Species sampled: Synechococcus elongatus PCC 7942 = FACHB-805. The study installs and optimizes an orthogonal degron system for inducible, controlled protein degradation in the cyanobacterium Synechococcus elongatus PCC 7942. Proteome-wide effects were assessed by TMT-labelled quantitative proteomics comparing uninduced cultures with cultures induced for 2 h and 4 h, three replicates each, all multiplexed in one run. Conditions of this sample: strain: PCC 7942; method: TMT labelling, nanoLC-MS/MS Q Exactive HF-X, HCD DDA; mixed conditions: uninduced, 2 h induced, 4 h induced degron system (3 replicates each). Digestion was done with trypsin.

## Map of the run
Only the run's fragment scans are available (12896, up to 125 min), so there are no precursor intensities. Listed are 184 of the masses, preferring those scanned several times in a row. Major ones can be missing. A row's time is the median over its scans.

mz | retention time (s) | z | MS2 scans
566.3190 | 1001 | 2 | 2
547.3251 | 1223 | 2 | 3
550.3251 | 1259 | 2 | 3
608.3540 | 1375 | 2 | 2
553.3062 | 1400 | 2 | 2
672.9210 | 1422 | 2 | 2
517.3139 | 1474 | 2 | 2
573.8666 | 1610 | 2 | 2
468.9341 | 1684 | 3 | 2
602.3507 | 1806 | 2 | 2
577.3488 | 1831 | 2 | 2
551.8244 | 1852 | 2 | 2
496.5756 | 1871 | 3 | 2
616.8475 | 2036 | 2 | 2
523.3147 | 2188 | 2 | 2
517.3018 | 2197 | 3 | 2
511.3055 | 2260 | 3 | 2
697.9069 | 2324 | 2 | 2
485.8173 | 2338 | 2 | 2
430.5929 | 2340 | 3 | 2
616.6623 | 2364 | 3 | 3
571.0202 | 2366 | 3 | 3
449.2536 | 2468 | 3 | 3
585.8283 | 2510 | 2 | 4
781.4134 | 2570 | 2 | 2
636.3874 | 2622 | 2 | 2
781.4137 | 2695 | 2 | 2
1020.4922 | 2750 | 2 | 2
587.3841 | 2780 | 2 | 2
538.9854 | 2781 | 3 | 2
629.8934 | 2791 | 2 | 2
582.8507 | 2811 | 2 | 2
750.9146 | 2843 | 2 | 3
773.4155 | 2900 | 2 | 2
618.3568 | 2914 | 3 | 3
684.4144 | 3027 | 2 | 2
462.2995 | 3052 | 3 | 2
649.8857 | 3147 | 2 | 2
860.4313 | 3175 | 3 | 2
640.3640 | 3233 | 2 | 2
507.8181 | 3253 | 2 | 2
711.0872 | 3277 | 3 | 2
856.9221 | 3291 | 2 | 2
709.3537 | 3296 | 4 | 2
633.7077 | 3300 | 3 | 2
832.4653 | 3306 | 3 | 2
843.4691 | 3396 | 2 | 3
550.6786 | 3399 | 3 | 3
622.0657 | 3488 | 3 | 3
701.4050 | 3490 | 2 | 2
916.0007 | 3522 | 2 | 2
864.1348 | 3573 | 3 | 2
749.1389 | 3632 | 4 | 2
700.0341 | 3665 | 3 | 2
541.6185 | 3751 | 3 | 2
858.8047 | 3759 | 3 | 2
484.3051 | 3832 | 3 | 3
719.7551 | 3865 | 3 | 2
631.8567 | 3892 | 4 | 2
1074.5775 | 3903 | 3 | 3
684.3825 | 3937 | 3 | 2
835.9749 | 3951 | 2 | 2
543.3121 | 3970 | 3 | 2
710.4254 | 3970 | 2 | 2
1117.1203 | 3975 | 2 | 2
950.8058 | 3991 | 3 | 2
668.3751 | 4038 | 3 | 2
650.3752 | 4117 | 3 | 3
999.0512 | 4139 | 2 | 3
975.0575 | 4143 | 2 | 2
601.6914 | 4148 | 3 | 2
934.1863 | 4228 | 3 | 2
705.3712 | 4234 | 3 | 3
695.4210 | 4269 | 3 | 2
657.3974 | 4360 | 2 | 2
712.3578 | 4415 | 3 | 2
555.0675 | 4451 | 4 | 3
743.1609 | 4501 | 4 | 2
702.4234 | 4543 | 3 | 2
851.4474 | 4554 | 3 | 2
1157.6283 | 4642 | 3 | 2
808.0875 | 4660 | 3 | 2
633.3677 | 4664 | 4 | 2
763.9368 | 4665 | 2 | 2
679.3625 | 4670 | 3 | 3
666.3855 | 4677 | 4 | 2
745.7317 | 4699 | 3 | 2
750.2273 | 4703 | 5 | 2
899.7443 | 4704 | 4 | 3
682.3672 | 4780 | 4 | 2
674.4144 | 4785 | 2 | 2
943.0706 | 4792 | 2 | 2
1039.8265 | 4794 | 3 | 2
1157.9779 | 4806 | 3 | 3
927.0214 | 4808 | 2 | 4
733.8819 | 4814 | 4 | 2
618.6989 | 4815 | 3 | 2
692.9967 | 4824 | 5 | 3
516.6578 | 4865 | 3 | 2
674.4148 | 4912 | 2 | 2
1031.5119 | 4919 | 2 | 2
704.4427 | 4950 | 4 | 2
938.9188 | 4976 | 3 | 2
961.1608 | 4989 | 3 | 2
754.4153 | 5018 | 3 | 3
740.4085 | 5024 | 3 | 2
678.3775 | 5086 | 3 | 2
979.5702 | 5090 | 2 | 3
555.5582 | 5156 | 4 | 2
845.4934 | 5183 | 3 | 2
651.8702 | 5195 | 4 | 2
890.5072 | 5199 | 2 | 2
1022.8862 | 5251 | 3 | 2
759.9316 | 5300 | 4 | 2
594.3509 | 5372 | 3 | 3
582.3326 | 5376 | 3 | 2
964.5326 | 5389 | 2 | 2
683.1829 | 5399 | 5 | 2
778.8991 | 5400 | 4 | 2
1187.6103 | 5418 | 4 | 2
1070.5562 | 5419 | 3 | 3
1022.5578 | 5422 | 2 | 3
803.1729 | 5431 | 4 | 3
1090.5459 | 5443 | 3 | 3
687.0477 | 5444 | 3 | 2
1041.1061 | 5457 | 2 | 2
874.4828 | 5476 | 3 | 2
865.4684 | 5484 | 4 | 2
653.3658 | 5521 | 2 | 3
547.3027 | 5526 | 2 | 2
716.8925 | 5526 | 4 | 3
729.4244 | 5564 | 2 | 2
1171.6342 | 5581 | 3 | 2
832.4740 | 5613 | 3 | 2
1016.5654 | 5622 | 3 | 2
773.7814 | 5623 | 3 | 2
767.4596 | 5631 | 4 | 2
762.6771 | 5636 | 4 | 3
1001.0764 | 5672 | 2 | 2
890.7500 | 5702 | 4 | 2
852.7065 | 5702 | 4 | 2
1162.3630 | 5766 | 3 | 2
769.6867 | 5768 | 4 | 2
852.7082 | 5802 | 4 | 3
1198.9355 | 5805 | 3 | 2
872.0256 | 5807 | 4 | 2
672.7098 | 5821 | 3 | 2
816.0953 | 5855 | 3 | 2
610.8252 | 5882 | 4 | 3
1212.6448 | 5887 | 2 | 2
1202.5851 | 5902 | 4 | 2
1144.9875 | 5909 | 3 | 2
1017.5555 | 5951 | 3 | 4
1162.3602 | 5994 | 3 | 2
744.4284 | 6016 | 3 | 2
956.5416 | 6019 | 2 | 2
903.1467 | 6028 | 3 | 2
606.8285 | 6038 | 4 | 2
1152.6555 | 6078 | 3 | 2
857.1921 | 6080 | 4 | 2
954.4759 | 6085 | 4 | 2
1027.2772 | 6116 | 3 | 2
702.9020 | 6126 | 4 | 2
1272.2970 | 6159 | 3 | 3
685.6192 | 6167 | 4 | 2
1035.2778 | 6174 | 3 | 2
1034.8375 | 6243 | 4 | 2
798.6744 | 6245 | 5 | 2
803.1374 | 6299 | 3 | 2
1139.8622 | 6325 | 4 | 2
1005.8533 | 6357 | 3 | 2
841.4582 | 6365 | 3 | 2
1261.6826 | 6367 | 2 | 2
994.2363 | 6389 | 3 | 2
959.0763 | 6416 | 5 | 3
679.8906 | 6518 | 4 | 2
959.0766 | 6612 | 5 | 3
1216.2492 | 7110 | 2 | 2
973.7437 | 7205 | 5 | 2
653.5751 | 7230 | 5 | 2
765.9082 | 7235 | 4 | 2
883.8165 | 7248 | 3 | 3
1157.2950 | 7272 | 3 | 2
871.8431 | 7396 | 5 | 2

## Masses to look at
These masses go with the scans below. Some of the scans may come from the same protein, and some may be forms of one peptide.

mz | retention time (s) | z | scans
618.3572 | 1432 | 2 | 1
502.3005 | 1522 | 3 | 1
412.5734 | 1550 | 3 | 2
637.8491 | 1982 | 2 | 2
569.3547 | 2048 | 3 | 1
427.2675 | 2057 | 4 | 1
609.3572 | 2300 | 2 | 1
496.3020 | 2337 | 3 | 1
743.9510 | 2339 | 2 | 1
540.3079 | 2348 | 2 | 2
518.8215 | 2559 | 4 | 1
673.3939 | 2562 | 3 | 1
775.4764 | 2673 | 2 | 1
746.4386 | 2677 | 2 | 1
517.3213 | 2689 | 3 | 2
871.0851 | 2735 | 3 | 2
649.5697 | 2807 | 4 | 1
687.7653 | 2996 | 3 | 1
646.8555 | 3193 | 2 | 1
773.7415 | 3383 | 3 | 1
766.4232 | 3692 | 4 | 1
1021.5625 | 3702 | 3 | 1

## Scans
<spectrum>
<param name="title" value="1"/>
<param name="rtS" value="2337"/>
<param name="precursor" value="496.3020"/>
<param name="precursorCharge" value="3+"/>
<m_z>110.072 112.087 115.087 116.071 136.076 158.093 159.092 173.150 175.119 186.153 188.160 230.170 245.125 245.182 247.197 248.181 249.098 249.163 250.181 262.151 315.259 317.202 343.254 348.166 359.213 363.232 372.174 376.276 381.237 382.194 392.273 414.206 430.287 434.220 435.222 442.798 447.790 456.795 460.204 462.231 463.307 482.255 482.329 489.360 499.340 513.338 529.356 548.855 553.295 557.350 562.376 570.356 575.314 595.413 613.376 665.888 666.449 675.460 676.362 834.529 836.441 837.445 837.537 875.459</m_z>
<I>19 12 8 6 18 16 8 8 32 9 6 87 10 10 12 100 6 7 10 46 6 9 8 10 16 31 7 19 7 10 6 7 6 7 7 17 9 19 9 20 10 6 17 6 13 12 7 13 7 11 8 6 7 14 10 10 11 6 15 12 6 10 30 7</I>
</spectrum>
Proposed peptide: [TMT6plex]-LRIAQTIAESR
Confidence: 0.99
Labelled peaks: 112.09 is imm(R-NH3), 158.09 is y1-NH3, 175.12 is y1, 230.17 is intact tag, 245.13 is y2-NH3, 250.18 is b2(2+), 262.15 is y2, 315.26 is a1, 343.25 is b1, 447.79 is b6-H2O(2+), 456.80 is b6(2+), 462.23 is y4, 482.33 is b2-NH3, 513.34 is b7(2+), 548.86 is b8(2+), 575.31 is y5, 595.41 is b3-NH3, 613.38 is b9(2+), 666.45 is b4-NH3, 676.36 is y6, 875.46 is y8

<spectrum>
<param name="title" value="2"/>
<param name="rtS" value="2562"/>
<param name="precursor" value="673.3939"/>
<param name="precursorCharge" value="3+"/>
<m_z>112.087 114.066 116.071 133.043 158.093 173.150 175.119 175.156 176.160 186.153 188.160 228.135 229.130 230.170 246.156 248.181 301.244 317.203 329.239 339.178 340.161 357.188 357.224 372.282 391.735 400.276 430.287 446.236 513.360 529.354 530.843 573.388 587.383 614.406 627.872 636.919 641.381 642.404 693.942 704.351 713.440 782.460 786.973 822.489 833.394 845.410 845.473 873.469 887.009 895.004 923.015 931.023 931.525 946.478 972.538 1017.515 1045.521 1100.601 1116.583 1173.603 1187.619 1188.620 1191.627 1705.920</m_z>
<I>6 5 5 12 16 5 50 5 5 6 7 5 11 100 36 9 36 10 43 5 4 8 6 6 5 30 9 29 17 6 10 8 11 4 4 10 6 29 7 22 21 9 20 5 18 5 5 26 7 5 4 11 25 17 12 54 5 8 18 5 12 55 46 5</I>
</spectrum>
Proposed peptide: [TMT6plex]-SIVSK[TMT6plex]SIVNADAEAR
Confidence: 0.99
Labelled peaks: 112.09 is imm(R-NH3), 158.09 is y1-NH3, 175.12 is y1, 229.13 is y2-NH3, 230.17 is intact tag, 246.16 is y2, 317.20 is b1, 357.19 is y3-H2O, 430.29 is b2, 446.24 is y4, 529.35 is b3, 530.84 is b6(2+), 587.38 is b7(2+), 636.92 is b8(2+), 693.94 is b9(2+), 786.97 is b11(2+), 822.49 is b12(2+), 845.41 is y8, 887.01 is b13(2+), 1045.52 is y10
Likely co-fragmented peptide: [TMT6plex]-VALEAC[Carbamidomethyl]VQAR, 2+, precursor 673.38. Ions: 400.28 is b2, 513.36 is b3, 642.40 is b4, 704.35 is y6, 713.44 is b5, 833.39 is y7, 873.47 is b6, 946.48 is y8, 972.54 is b7, 1017.52 is y9, 1100.60 is b8

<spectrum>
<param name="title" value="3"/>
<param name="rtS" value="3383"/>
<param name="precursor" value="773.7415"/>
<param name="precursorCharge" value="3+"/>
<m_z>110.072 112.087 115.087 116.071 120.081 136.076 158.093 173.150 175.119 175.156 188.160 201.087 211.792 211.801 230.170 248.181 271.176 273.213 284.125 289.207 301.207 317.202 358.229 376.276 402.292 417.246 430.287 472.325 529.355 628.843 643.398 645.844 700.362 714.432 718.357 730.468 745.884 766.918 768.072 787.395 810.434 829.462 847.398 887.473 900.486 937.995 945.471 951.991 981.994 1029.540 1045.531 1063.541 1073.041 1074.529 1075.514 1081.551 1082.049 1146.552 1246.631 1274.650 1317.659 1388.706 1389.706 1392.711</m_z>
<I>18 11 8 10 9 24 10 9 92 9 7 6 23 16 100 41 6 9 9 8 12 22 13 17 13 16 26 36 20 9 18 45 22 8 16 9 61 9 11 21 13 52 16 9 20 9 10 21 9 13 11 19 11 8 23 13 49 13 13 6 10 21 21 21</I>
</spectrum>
Proposed peptide: [TMT6plex]-SIVNADAEARYLSPGELER
Confidence: 0.99
Labelled peaks: 112.09 is imm(R-NH3), 136.08 is imm(Y), 158.09 is y1-NH3, 175.12 is y1, 201.09 is internal AE, 230.17 is intact tag, 284.13 is internal PGE, 289.21 is a1, 317.20 is b1, 402.29 is a2, 417.25 is y3, 430.29 is b2, 529.36 is b3, 628.84 is b10(2+), 643.40 is b4, 645.84 is y11(2+), 700.36 is y6, 714.43 is b5, 745.88 is y13(2+), 766.92 is b12(2+), 768.07 is precursor-NH3(3+), 787.40 is y7, 810.43 is b13(2+), 829.46 is b6, 887.47 is b15(2+), 945.47 is y17(2+), 951.99 is b16(2+), 1029.54 is b8, 1045.53 is y9-H2O, 1063.54 is y9

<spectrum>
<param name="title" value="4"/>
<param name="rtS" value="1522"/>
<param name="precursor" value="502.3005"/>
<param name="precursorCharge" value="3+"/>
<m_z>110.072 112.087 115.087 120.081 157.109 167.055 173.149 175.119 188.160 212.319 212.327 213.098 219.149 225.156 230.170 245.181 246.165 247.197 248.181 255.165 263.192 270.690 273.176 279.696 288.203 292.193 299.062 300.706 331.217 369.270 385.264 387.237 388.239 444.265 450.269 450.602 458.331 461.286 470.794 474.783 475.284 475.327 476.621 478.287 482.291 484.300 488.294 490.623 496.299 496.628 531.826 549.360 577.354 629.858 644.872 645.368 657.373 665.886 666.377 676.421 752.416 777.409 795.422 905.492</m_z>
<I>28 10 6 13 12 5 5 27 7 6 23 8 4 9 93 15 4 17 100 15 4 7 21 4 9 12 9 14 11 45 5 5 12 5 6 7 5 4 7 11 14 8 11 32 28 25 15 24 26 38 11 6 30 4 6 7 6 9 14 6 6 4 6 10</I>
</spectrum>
Proposed peptide: [TMT6plex]-TFVVGGDRRLR
Confidence: 0.99
Labelled peaks: 112.09 is imm(R-NH3), 120.08 is imm(F), 157.11 is y1-H2O, 175.12 is y1, 230.17 is intact tag, 288.20 is y2, 292.19 is y4-NH3(2+), 300.71 is y4(2+), 331.22 is b1, 478.29 is b2, 496.30 is precursor-H2O(3+), 496.63 is precursor-NH3(3+), 549.36 is a3, 577.35 is b3, 657.37 is b10-NH3(2+), 665.89 is b10(2+), 676.42 is b4, 905.49 is b7

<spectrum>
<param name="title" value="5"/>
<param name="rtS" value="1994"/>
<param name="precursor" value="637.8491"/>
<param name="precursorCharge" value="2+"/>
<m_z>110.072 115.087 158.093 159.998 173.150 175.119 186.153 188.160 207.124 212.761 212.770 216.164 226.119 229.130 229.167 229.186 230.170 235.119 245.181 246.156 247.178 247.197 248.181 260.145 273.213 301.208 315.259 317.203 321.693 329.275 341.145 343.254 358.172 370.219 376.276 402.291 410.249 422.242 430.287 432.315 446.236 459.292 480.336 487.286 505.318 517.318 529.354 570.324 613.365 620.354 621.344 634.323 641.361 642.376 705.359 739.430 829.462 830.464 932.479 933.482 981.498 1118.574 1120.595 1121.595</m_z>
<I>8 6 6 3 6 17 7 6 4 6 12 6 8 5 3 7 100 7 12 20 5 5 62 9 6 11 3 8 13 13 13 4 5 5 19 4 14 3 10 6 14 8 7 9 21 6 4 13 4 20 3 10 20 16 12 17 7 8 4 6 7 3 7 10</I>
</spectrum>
Against scan 2, the neutral mass is about 743.48 Da lighter. Recurring here: scan 2's b1, b2, b3, y1, y2 and y4.
Proposed peptide: [TMT6plex]-SIVNADAEAR
Confidence: 0.90
Labelled peaks: 158.09 is y1-NH3, 175.12 is y1, 229.13 is y2-NH3, 230.17 is intact tag, 246.16 is y2, 317.20 is b1, 358.17 is y3-NH3, 402.29 is a2, 430.29 is b2, 446.24 is y4, 529.35 is b3, 829.46 is b6, 830.46 is b6 13C
Likely co-fragmented peptide: [TMT6plex]-AWM[Oxidation]APQDQPHEK[TMT6plex], 3+, precursor 638.00. Ions: 376.28 is y1, 487.29 is b2, 505.32 is y2, 634.32 is b3, 642.38 is y3, 705.36 is b4, 739.43 is y4

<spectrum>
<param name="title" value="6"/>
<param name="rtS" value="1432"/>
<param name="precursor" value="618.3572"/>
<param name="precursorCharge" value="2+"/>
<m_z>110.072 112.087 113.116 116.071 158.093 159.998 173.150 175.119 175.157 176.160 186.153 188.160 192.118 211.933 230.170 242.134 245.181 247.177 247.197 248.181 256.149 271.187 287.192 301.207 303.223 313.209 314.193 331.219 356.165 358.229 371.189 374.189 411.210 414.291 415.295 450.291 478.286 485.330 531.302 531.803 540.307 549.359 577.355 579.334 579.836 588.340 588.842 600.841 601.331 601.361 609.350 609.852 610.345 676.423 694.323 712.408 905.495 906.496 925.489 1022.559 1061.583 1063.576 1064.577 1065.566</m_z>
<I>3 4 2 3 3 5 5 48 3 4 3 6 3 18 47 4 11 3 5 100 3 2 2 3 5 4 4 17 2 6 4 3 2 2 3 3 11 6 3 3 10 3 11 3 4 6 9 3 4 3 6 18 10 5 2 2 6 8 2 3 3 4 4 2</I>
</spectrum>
Relative to scan 4, this peptide measures about 269.18 Da lighter. Recurring here: scan 4's b1, b2, b3, b4, b7 and y1. Shifted by that mass, divided by the ion's charge: scan 4's b10(2+) to 531.30 (b8(2+) here).
Proposed peptide: [TMT6plex]-TFVVGGDRR
Confidence: 0.99
Labelled peaks: 112.09 is imm(R-NH3), 158.09 is y1-NH3, 175.12 is y1, 230.17 is intact tag, 303.22 is a1, 313.21 is y2-H2O, 314.19 is y2-NH3, 331.22 is b1, 450.29 is a2, 478.29 is b2, 531.30 is b8(2+), 531.80 is b8(2+) 13C, 549.36 is a3, 577.36 is b3, 609.35 is precursor-H2O(2+), 676.42 is b4, 905.50 is b7

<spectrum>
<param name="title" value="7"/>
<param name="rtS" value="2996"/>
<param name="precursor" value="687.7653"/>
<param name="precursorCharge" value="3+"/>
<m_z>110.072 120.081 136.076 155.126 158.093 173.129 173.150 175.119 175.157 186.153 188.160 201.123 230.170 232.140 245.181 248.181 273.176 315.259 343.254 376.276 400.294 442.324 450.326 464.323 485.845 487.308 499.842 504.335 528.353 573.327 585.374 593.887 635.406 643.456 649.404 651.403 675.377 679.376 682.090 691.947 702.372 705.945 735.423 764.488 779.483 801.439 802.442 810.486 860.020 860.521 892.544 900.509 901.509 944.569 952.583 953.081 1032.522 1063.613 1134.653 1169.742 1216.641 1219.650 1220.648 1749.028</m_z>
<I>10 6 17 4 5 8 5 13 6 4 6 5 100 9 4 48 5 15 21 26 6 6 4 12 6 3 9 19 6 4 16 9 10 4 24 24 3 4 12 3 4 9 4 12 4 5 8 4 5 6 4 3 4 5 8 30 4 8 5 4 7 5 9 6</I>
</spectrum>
Proposed peptide: [TMT6plex]-IVK[TMT6plex]QAGNQLFQK[TMT6plex]
Confidence: 0.99
Labelled peaks: 120.08 is imm(F), 230.17 is intact tag, 315.26 is a1, 343.25 is b1, 376.28 is y1, 400.29 is b3(2+), 442.32 is b2, 464.32 is b4(2+), 487.31 is y2-NH3, 499.84 is b5(2+), 504.34 is y2, 528.35 is b6(2+), 585.37 is b7(2+), 649.40 is b8(2+), 651.40 is y3, 682.09 is precursor-NH3(3+), 705.95 is b9(2+), 764.49 is y4, 779.48 is b10(2+), 810.49 is y10(2+), 860.02 is y11(2+), 860.52 is y11(2+) 13C, 892.54 is y5, 1063.61 is y7, 1134.65 is y8, 1169.74 is b7

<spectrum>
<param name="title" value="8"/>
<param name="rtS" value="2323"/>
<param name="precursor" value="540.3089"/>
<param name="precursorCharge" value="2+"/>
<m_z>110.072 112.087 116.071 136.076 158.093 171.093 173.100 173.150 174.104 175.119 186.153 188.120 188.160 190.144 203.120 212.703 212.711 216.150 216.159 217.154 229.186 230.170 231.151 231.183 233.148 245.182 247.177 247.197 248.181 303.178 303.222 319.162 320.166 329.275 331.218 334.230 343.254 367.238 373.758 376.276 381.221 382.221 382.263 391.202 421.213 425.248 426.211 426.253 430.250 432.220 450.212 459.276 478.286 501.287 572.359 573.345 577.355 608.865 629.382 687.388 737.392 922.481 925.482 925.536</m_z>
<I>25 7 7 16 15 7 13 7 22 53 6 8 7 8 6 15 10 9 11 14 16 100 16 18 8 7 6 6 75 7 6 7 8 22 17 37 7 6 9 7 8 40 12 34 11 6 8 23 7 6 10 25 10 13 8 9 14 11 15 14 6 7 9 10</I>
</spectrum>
Compared with scan 6, the neutral mass is about 156.10 Da lighter. The peaks in common include scan 6's b1, b2, b3 and y1.
Proposed peptide: [TMT6plex]-TFVVGGDR
Confidence: 0.90
Labelled peaks: 112.09 is imm(R-NH3), 158.09 is y1-NH3, 175.12 is y1, 230.17 is intact tag, 303.22 is a1, 331.22 is b1, 478.29 is b2, 577.36 is b3

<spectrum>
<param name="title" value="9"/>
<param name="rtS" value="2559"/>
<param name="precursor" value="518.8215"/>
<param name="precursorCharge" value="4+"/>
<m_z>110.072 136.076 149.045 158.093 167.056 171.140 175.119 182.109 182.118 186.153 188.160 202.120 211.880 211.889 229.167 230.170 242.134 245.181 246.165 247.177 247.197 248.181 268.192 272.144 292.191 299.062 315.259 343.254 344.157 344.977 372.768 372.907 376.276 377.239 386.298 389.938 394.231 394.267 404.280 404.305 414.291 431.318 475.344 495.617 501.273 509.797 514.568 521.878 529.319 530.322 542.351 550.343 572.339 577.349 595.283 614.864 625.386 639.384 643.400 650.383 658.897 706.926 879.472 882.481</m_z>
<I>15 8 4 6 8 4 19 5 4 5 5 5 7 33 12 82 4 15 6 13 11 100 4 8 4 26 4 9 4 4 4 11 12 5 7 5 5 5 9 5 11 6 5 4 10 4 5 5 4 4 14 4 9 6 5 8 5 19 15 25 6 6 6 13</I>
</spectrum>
Proposed peptide: [TMT6plex]-IAQTIAESRERIVK[TMT6plex]
Confidence: 0.99
Labelled peaks: 230.17 is intact tag, 315.26 is a1, 343.25 is b1, 372.77 is y4(2+), 372.91 is y7(3+), 376.28 is y1, 386.30 is a2, 414.29 is b2, 475.34 is y2, 495.62 is b11(3+), 514.57 is precursor-NH3(4+), 542.35 is b3, 550.34 is y7-NH3(2+), 614.86 is y8-NH3(2+), 625.39 is b4-H2O, 643.40 is b4, 650.38 is y9-NH3(2+), 658.90 is y9(2+), 706.93 is y10-NH3(2+)

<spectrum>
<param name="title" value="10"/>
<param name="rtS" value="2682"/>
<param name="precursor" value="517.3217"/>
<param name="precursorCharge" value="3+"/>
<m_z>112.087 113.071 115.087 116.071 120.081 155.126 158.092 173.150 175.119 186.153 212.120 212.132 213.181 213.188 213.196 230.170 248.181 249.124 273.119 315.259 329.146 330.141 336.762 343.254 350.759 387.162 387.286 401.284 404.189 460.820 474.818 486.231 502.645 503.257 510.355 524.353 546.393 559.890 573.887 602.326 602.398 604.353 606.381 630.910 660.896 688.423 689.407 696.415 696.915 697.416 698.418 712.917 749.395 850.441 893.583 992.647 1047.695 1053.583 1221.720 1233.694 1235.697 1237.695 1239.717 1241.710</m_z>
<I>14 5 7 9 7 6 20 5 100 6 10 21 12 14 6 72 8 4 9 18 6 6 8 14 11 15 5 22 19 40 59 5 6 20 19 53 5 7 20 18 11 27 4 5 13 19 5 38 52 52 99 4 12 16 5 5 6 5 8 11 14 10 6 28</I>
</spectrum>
Proposed peptide: [TMT6plex]-IK[TMT6plex]TFVVGGDR
Confidence: 0.99
Labelled peaks: 112.09 is imm(R-NH3), 120.08 is imm(F), 158.09 is y1-NH3, 175.12 is y1, 230.17 is intact tag, 249.12 is internal TF, 273.12 is y2-NH3, 315.26 is a1, 329.15 is internal VGGD, 330.14 is y3-NH3, 343.25 is b1, 350.76 is b2(2+), 387.16 is y4-NH3, 401.28 is b3(2+), 404.19 is y4, 474.82 is b4(2+), 486.23 is y5-NH3, 503.26 is y5, 524.35 is b5(2+), 573.89 is b6(2+), 602.33 is y6, 602.40 is b7(2+), 604.35 is y9(2+), 606.38 is internal K[TMT6plex]TF, 630.91 is b8(2+), 688.42 is b9(2+), 749.40 is y7, 850.44 is y8, 1047.70 is b5

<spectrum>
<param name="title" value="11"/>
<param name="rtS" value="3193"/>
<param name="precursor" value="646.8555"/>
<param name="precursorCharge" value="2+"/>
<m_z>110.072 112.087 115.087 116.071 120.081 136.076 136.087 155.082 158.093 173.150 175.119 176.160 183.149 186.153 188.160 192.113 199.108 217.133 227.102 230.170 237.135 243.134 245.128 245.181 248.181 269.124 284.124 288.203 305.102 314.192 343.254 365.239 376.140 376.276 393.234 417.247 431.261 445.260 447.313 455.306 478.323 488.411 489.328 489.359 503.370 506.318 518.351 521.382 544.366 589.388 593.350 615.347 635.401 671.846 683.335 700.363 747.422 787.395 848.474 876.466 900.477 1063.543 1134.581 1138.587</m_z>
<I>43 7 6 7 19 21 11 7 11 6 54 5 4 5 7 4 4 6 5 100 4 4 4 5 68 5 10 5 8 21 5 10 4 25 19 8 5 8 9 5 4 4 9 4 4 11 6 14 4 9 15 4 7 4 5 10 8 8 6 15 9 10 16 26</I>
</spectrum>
Against scan 3, this peptide measures about 1026.51 Da lighter. Recurring here: that scan's y1, y3, y6 and y7.
Proposed peptide: [TMT6plex]-YLSPGELER
Confidence: 0.99
Labelled peaks: 112.09 is imm(R-NH3), 136.08 is imm(Y), 158.09 is y1-NH3, 175.12 is y1, 230.17 is intact tag, 284.12 is internal PGE, 365.24 is a1, 393.23 is b1, 417.25 is y3, 478.32 is a2, 506.32 is b2, 593.35 is b3, 683.34 is y6-NH3, 700.36 is y6, 747.42 is b5, 787.40 is y7, 848.47 is a6, 876.47 is b6, 900.48 is y8

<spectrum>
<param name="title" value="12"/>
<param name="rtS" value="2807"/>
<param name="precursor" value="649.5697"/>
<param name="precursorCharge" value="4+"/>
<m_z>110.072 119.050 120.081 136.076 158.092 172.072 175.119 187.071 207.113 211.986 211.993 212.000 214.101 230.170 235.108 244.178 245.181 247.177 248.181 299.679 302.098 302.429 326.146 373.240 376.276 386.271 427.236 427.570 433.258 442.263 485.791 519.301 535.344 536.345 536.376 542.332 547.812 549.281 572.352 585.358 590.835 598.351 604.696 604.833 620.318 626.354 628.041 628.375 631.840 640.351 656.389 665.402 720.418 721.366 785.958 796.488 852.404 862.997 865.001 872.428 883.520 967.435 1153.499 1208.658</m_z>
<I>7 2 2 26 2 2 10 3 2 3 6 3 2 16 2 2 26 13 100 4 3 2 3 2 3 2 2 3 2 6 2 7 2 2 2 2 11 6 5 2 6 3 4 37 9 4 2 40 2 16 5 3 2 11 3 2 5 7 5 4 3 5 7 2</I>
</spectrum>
Proposed peptide: [TMT6plex]-RPDVVSPGGNAYGEDMTATC[Carbamidomethyl]LR
Confidence: 0.99
Labelled peaks: 136.08 is imm(Y), 158.09 is y1-NH3, 175.12 is y1, 230.17 is intact tag, 299.68 is b3(2+), 302.10 is internal GED, 326.15 is internal PGGN, 386.27 is b1, 433.26 is b6-H2O(2+), 442.26 is b6(2+), 519.30 is b8(2+), 547.81 is b9(2+), 549.28 is y4, 598.35 is b3, 604.83 is b10(2+), 620.32 is y5, 631.84 is b11-NH3(2+), 640.35 is b11(2+), 721.37 is y6, 796.49 is b5, 852.40 is y7, 872.43 is b15(2+), 883.52 is b6, 967.44 is y8, 1153.50 is y10, 1208.66 is b10

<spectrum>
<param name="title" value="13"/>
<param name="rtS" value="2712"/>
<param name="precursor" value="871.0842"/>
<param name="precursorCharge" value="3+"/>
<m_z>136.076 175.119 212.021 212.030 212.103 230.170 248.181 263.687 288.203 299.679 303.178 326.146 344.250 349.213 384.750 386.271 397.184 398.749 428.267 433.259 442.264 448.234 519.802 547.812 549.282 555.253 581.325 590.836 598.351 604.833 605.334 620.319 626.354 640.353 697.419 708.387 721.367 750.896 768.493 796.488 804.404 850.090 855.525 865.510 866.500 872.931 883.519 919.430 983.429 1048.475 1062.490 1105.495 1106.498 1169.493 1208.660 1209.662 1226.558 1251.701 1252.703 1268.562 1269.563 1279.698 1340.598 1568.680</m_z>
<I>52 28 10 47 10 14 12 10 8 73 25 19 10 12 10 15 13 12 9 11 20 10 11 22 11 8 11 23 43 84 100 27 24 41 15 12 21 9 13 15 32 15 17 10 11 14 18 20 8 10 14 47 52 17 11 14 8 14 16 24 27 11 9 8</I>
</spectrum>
Relative to scan 12, this peptide measures about 15.98 Da heavier. Recurring here: scan 12's b9(2+), b10, b10(2+), b11(2+), y1, y4, y5 and y6. Shifted by that mass: scan 12's y8 to 983.43, y10 to 1169.49.
Proposed peptide: [TMT6plex]-RPDVVSPGGNAYGEDM[Oxidation]TATC[Carbamidomethyl]LR
Confidence: 0.99
Labelled peaks: 136.08 is imm(Y), 175.12 is y1, 212.10 is internal PGG, 230.17 is intact tag, 288.20 is y2, 299.68 is b3(2+), 326.15 is internal PGGN, 349.21 is b4(2+), 386.27 is b1, 397.18 is internal PGGNA, 398.75 is b5(2+), 433.26 is b6-H2O(2+), 442.26 is b6(2+), 448.23 is y3, 547.81 is b9(2+), 549.28 is y4, 581.33 is b3-NH3, 598.35 is b3, 604.83 is b10(2+), 605.33 is b10(2+) 13C, 620.32 is y5, 640.35 is b11(2+), 697.42 is b4, 721.37 is y6, 768.49 is a5, 796.49 is b5, 804.40 is y7-CH4SO, 855.53 is a6, 865.51 is b6-H2O, 866.50 is b6-NH3, 883.52 is b6, 919.43 is y8-CH4SO, 983.43 is y8, 1048.48 is y9-CH4SO, 1105.50 is y10-CH4SO, 1106.50 is y10-CH4SO 13C, 1169.49 is y10, 1208.66 is b10, 1209.66 is b10 13C, 1251.70 is a11, 1252.70 is a11 13C, 1268.56 is y11-CH4SO, 1269.56 is y11-CH4SO 13C, 1279.70 is b11

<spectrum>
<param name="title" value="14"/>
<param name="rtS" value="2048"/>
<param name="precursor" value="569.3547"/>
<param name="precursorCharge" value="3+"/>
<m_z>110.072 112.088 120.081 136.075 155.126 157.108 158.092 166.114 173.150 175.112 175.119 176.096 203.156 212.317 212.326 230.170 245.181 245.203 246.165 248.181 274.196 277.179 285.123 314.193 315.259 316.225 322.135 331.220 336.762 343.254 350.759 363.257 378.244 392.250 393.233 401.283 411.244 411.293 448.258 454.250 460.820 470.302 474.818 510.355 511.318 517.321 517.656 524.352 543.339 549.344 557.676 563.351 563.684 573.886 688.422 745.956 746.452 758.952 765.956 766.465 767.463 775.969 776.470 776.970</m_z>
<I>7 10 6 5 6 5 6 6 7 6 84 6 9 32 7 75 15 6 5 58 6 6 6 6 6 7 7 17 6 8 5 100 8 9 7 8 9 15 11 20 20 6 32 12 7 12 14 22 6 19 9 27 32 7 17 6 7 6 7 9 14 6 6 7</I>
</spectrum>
Relative to scan 10, the neutral mass is about 156.10 Da heavier. Shared peaks include scan 10's b1, b2(2+), b3(2+), b4(2+), b5(2+), b6(2+), b9(2+) and y1.
Proposed peptide: [TMT6plex]-IK[TMT6plex]TFVVGGDRR
Confidence: 0.99
Labelled peaks: 112.09 is imm(R-NH3), 120.08 is imm(F), 157.11 is y1-H2O, 158.09 is y1-NH3, 166.11 is y2(2+), 175.12 is y1, 230.17 is intact tag, 314.19 is y2-NH3, 315.26 is a1, 331.22 is y2, 343.25 is b1, 350.76 is b2(2+), 401.28 is b3(2+), 474.82 is b4(2+), 524.35 is b5(2+), 563.35 is precursor-H2O(3+), 563.68 is precursor-NH3(3+), 573.89 is b6(2+), 688.42 is b9(2+), 766.47 is b10(2+)

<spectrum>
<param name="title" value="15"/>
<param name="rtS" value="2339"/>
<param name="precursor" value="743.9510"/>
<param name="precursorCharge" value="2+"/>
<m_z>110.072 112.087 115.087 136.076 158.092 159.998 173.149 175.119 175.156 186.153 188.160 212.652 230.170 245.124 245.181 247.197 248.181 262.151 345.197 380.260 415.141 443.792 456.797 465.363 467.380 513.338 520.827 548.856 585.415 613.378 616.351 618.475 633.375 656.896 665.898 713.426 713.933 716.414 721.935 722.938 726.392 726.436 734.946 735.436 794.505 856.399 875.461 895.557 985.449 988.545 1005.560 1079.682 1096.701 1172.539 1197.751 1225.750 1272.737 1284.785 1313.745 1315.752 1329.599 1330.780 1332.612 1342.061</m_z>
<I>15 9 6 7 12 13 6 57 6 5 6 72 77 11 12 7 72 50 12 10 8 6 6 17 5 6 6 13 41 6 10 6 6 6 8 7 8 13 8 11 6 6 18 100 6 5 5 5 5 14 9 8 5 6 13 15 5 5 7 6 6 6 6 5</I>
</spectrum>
Same neutral mass as scan 1, in a different charge state and at about the same time. The peaks in common include that scan's b6(2+), b7(2+), b8(2+), b9(2+), y1, y2 and y8.
Proposed peptide: [TMT6plex]-LRIAQTIAESR
Confidence: 0.99
Labelled peaks: 112.09 is imm(R-NH3), 158.09 is y1-NH3, 175.12 is y1, 230.17 is intact tag, 245.12 is y2-NH3, 262.15 is y2, 456.80 is b6(2+), 513.34 is b7(2+), 548.86 is b8(2+), 613.38 is b9(2+), 656.90 is b10(2+), 734.95 is precursor-H2O(2+), 735.44 is precursor-NH3(2+), 794.51 is b5-NH3, 875.46 is y8, 895.56 is b6-NH3, 988.55 is y9, 1079.68 is b8-NH3, 1096.70 is b8, 1197.75 is a9, 1225.75 is b9

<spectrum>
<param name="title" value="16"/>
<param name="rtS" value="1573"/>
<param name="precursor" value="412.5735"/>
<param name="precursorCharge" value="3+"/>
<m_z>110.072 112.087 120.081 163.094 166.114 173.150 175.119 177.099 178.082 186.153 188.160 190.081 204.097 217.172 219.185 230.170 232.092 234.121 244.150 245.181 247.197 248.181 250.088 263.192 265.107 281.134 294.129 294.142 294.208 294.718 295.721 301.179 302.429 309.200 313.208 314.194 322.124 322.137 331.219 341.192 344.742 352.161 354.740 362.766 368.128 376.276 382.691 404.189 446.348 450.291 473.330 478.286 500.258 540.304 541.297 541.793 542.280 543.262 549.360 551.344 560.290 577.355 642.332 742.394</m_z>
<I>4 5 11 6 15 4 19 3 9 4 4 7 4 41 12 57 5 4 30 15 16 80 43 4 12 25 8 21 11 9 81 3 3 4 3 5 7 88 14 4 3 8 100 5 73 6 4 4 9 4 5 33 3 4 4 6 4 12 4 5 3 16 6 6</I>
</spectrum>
The same neutral mass as scan 6, in a different charge state, but 2 min later. Shared peaks include scan 6's b1, b2, b3 and y1.
Proposed peptide: [TMT6plex]-TFVVGGDRR
Confidence: 0.90
Labelled peaks: 112.09 is imm(R-NH3), 120.08 is imm(F), 166.11 is y2(2+), 175.12 is y1, 230.17 is intact tag, 313.21 is y2-H2O, 314.19 is y2-NH3, 331.22 is b1, 450.29 is a2, 478.29 is b2, 542.28 is y5-H2O, 543.26 is y5-NH3, 549.36 is a3, 560.29 is y5, 577.36 is b3, 642.33 is y6-NH3

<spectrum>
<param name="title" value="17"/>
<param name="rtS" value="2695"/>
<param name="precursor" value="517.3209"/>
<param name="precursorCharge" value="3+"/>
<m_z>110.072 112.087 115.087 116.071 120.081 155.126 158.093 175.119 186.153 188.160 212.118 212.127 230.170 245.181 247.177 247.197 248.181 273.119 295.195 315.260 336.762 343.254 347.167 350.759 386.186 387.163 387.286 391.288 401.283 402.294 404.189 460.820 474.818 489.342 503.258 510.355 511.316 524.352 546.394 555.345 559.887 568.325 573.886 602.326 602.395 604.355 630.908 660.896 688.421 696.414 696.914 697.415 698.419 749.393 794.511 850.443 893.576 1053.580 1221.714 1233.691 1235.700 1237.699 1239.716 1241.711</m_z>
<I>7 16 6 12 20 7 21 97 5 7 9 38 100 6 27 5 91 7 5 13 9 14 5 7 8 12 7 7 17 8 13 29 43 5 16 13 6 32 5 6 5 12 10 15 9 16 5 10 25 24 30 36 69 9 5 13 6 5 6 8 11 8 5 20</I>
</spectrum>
Same precursor as scan 10 and at about the same time. Shared peaks include that scan's b9(2+), y1, y4, y5, y6, y7, y8 and y9(2+).
Proposed peptide: [TMT6plex]-IK[TMT6plex]TFVVGGDR
Confidence: 0.99
Labelled peaks: 112.09 is imm(R-NH3), 120.08 is imm(F), 158.09 is y1-NH3, 175.12 is y1, 230.17 is intact tag, 273.12 is y2-NH3, 315.26 is a1, 343.25 is b1, 347.17 is y3, 350.76 is b2(2+), 387.16 is y4-NH3, 401.28 is b3(2+), 404.19 is y4, 474.82 is b4(2+), 503.26 is y5, 511.32 is precursor-H2O(3+), 524.35 is b5(2+), 573.89 is b6(2+), 602.33 is y6, 602.40 is b7(2+), 604.36 is y9(2+), 630.91 is b8(2+), 688.42 is b9(2+), 749.39 is y7, 850.44 is y8

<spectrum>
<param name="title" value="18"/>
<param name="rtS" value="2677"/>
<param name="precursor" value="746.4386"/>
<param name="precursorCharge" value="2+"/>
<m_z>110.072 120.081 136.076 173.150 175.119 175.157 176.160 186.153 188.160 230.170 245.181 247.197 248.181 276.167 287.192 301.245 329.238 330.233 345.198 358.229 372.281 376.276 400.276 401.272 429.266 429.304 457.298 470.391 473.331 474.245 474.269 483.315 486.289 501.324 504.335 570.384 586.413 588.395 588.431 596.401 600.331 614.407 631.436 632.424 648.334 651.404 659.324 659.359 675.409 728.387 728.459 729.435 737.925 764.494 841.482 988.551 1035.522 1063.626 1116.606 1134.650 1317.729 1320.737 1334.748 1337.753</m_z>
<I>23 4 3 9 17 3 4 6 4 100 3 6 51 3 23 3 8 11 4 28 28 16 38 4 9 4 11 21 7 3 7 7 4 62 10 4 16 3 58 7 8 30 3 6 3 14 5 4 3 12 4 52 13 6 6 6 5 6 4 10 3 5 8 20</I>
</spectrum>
Compared with scan 7, this peptide measures about 569.41 Da lighter. The peaks in common include scan 7's y1, y2, y3, y4, y7 and y8. Shifted by that mass: that scan's b7 to 600.33 (b4 here).
Proposed peptide: [TMT6plex]-QAGNQLFQK[TMT6plex]
Confidence: 0.99
Labelled peaks: 120.08 is imm(F), 230.17 is intact tag, 330.23 is a1, 358.23 is b1, 376.28 is y1, 401.27 is a2, 429.27 is b2, 486.29 is b3, 504.34 is y2, 600.33 is b4, 651.40 is y3, 728.39 is b5, 737.93 is precursor-NH3(2+), 764.49 is y4, 841.48 is b6, 988.55 is b7, 1063.63 is y7, 1116.61 is b8, 1134.65 is y8

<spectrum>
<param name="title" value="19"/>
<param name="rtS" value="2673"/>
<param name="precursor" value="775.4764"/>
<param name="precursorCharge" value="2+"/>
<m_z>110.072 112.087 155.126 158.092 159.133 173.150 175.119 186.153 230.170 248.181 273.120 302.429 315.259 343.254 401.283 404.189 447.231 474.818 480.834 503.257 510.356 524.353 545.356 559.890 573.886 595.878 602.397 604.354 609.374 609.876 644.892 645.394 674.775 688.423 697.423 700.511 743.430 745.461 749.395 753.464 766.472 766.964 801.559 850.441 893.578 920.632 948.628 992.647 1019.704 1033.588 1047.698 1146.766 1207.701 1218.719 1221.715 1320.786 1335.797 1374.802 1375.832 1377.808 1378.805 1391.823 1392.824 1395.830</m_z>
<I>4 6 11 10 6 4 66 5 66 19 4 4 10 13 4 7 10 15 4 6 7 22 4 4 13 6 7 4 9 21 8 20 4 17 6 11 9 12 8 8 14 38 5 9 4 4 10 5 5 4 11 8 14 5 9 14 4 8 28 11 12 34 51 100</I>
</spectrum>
Same neutral mass as scan 17, at another charge and at about the same time. Shared peaks include that scan's b7(2+), b9(2+), y1, y4, y5, y7, y8 and y9(2+).
Proposed peptide: [TMT6plex]-IK[TMT6plex]TFVVGGDR
Confidence: 0.99
Labelled peaks: 112.09 is imm(R-NH3), 158.09 is y1-NH3, 175.12 is y1, 230.17 is intact tag, 273.12 is y2-NH3, 315.26 is a1, 343.25 is b1, 404.19 is y4, 503.26 is y5, 524.35 is b5(2+), 573.89 is b6(2+), 602.40 is b7(2+), 604.35 is y9(2+), 688.42 is b9(2+), 700.51 is b2, 749.40 is y7, 766.47 is precursor-H2O(2+), 766.96 is precursor-NH3(2+), 801.56 is b3, 850.44 is y8, 920.63 is a4, 948.63 is b4, 1019.70 is a5, 1047.70 is b5, 1146.77 is b6, 1207.70 is y9, 1375.83 is b9

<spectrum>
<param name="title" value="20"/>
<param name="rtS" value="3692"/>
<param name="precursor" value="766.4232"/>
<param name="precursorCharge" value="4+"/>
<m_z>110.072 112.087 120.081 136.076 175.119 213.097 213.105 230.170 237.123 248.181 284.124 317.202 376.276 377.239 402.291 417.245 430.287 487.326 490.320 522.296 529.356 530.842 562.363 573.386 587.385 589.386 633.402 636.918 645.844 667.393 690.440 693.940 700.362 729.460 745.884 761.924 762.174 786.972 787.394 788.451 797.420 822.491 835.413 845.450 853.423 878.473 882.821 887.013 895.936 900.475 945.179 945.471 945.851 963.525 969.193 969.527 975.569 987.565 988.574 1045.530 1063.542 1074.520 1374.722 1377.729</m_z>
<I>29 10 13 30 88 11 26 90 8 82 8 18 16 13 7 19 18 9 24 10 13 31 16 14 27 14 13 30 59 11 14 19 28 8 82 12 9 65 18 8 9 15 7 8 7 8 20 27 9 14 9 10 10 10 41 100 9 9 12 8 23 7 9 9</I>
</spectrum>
Against scan 3, the neutral mass is about 743.46 Da heavier. Recurring here: that scan's y1, y3, y6, y7, y9, y11(2+), y13(2+) and y17(2+).
Proposed peptide: [TMT6plex]-SIVSK[TMT6plex]SIVNADAEARYLSPGELER
Confidence: 0.99
Labelled peaks: 112.09 is imm(R-NH3), 136.08 is imm(Y), 175.12 is y1, 230.17 is intact tag, 284.12 is internal PGE, 317.20 is b1, 402.29 is a2, 417.25 is y3, 430.29 is b2, 487.33 is b5(2+), 529.36 is b3, 530.84 is b6(2+), 587.39 is b7(2+), 636.92 is b8(2+), 645.84 is y11(2+), 667.39 is b15(3+), 693.94 is b9(2+), 700.36 is y6, 729.46 is b10(2+), 745.88 is y13(2+), 761.92 is precursor-H2O(4+), 762.17 is precursor-NH3(4+), 786.97 is b11(2+), 787.39 is y7, 788.45 is b18(3+), 822.49 is b12(2+), 845.45 is y21(3+), 878.47 is y22(3+), 882.82 is b21(3+), 887.01 is b13(2+), 895.94 is y16(2+), 900.48 is y8, 945.47 is y17(2+), 963.53 is b23(3+), 1045.53 is y19(2+), 1063.54 is y9

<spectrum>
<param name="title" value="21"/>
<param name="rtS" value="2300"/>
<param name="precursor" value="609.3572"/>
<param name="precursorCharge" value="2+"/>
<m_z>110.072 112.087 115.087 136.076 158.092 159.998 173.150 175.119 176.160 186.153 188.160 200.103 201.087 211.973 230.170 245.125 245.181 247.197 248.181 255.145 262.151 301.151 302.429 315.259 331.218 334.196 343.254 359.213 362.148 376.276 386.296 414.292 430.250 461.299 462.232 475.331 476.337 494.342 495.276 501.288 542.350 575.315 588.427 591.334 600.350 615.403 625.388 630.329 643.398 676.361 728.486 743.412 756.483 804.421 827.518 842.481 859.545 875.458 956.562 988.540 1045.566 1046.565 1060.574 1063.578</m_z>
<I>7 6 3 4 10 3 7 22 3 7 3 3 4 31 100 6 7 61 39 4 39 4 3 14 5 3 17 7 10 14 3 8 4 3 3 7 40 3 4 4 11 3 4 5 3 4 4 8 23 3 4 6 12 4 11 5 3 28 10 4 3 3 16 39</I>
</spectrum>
Against scan 1, this peptide measures about 269.18 Da lighter. Recurring here: that scan's b1, y1, y2, y4, y5, y6 and y8.
Proposed peptide: [TMT6plex]-IAQTIAESR
Confidence: 0.99
Labelled peaks: 112.09 is imm(R-NH3), 158.09 is y1-NH3, 175.12 is y1, 230.17 is intact tag, 245.13 is y2-NH3, 262.15 is y2, 301.15 is internal AQT, 315.26 is a1, 343.25 is b1, 386.30 is a2, 414.29 is b2, 462.23 is y4, 542.35 is b3, 575.32 is y5, 600.35 is precursor-H2O(2+), 615.40 is a4, 625.39 is b4-H2O, 643.40 is b4, 676.36 is y6, 728.49 is a5, 756.48 is b5, 804.42 is y7, 827.52 is b6, 875.46 is y8, 956.56 is b7

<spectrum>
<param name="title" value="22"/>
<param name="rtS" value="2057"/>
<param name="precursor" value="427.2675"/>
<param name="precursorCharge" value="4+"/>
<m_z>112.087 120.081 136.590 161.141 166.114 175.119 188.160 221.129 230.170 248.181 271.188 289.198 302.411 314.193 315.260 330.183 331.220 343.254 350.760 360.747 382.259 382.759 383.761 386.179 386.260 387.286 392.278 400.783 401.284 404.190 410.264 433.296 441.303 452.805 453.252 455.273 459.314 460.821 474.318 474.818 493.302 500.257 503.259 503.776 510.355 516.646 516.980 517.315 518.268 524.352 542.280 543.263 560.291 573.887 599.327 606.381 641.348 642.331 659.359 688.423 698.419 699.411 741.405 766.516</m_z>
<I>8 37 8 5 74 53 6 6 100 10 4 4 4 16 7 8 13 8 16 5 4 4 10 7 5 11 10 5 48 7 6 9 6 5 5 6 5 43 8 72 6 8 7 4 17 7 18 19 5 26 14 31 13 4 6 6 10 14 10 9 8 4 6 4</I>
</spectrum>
The same neutral mass as scan 14, in a different charge state and at about the same time. Shared peaks include scan 14's b3(2+), b4(2+), b5(2+), b6(2+), b9(2+), y1, y2 and y2(2+).
Proposed peptide: [TMT6plex]-IK[TMT6plex]TFVVGGDRR
Confidence: 0.99
Labelled peaks: 112.09 is imm(R-NH3), 120.08 is imm(F), 166.11 is y2(2+), 175.12 is y1, 230.17 is intact tag, 314.19 is y2-NH3, 315.26 is a1, 330.18 is y6(2+), 331.22 is y2, 343.25 is b1, 350.76 is b2(2+), 386.18 is internal GGDR, 392.28 is b3-H2O(2+), 401.28 is b3(2+), 441.30 is internal K[TMT6plex]T-H2O, 453.25 is y8(2+), 455.27 is y10(3+), 459.31 is internal K[TMT6plex]T, 474.82 is b4(2+), 503.78 is y9(2+), 524.35 is b5(2+), 542.28 is y5-H2O, 543.26 is y5-NH3, 560.29 is y5, 573.89 is b6(2+), 606.38 is internal K[TMT6plex]TF, 641.35 is y6-H2O, 642.33 is y6-NH3, 659.36 is y6, 688.42 is b9(2+), 741.41 is y7-NH3

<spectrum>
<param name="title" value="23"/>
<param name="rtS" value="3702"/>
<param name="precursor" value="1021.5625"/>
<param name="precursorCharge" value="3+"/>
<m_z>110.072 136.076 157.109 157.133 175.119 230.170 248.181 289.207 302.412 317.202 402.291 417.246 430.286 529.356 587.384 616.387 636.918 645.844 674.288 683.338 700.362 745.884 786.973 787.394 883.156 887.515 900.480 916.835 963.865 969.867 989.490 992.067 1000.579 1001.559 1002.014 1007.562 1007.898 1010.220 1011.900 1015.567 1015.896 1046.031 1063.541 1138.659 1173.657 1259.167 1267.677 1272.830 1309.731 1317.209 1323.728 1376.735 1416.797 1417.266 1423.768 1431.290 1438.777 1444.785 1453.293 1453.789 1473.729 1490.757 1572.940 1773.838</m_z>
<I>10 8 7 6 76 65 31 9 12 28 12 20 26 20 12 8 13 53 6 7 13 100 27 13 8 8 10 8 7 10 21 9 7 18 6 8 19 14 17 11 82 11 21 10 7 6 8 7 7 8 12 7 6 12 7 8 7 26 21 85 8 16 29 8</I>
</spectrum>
The same neutral mass as scan 20, in a different charge state and at about the same time. The peaks in common include scan 20's y1, y3, y6, y7, y8, y9, y11(2+) and y13(2+).
Proposed peptide: [TMT6plex]-SIVSK[TMT6plex]SIVNADAEARYLSPGELER
Confidence: 0.99
Labelled peaks: 136.08 is imm(Y), 157.11 is y1-H2O, 175.12 is y1, 230.17 is intact tag, 289.21 is a1, 317.20 is b1, 402.29 is a2, 417.25 is y3, 430.29 is b2, 529.36 is b3, 587.38 is b7(2+), 616.39 is b4, 636.92 is b8(2+), 645.84 is y11(2+), 683.34 is y6-NH3, 700.36 is y6, 745.88 is y13(2+), 786.97 is b11(2+), 787.39 is y7, 900.48 is y8, 992.07 is b15-NH3(2+), 1000.58 is b15(2+), 1002.01 is y18(2+), 1015.57 is precursor-H2O(3+), 1015.90 is precursor-NH3(3+), 1063.54 is y9, 1138.66 is b17(2+), 1173.66 is b18-NH3(2+), 1259.17 is y21-NH3(2+), 1267.68 is y21(2+), 1272.83 is b8, 1317.21 is y22(2+), 1323.73 is b21(2+), 1444.79 is b23(2+), 1473.73 is y13-NH3, 1490.76 is y13, 1572.94 is b11, 1773.84 is y16-NH3

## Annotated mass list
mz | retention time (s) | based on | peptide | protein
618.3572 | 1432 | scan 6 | [TMT6plex]-TFVVGGDRR | apcA
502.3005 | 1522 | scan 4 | [TMT6plex]-TFVVGGDRRLR | apcA
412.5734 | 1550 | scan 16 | [TMT6plex]-TFVVGGDRR | apcA
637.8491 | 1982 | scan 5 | [TMT6plex]-SIVNADAEAR | apcA
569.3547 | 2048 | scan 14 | [TMT6plex]-IK[TMT6plex]TFVVGGDRR | apcA
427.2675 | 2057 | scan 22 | [TMT6plex]-IK[TMT6plex]TFVVGGDRR | apcA
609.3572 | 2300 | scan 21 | [TMT6plex]-IAQTIAESR | apcA
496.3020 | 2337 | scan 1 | [TMT6plex]-LRIAQTIAESR | apcA
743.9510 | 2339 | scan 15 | [TMT6plex]-LRIAQTIAESR | apcA
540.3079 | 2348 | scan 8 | [TMT6plex]-TFVVGGDR | apcA
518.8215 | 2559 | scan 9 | [TMT6plex]-IAQTIAESRERIVK[TMT6plex] | apcA
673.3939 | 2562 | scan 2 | [TMT6plex]-SIVSK[TMT6plex]SIVNADAEAR | apcA
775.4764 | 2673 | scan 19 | [TMT6plex]-IK[TMT6plex]TFVVGGDR | apcA
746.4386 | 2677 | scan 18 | [TMT6plex]-QAGNQLFQK[TMT6plex] | apcA
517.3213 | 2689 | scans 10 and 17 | [TMT6plex]-IK[TMT6plex]TFVVGGDR | apcA
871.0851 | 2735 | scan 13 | [TMT6plex]-RPDVVSPGGNAYGEDM[Oxidation]TATC[Carbamidomethyl]LR | apcA
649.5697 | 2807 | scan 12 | [TMT6plex]-RPDVVSPGGNAYGEDMTATC[Carbamidomethyl]LR | apcA
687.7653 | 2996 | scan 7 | [TMT6plex]-IVK[TMT6plex]QAGNQLFQK[TMT6plex] | apcA
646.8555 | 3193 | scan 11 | [TMT6plex]-YLSPGELER | apcA
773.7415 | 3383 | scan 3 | [TMT6plex]-SIVNADAEARYLSPGELER | apcA
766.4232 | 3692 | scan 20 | [TMT6plex]-SIVSK[TMT6plex]SIVNADAEARYLSPGELER | apcA
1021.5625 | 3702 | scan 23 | [TMT6plex]-SIVSK[TMT6plex]SIVNADAEARYLSPGELER | apcA

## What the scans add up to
- Scans 1, 2, 3, 4, 5, 6, 7, 8, 9, 10, 11, 12, 13, 14, 15, 16, 17, 18, 19, 20, 21, 22 and 23: 16 peptides of Allophycocyanin alpha chain (apcA, P06112). These scans cover residues 2-83 of its 161 residues.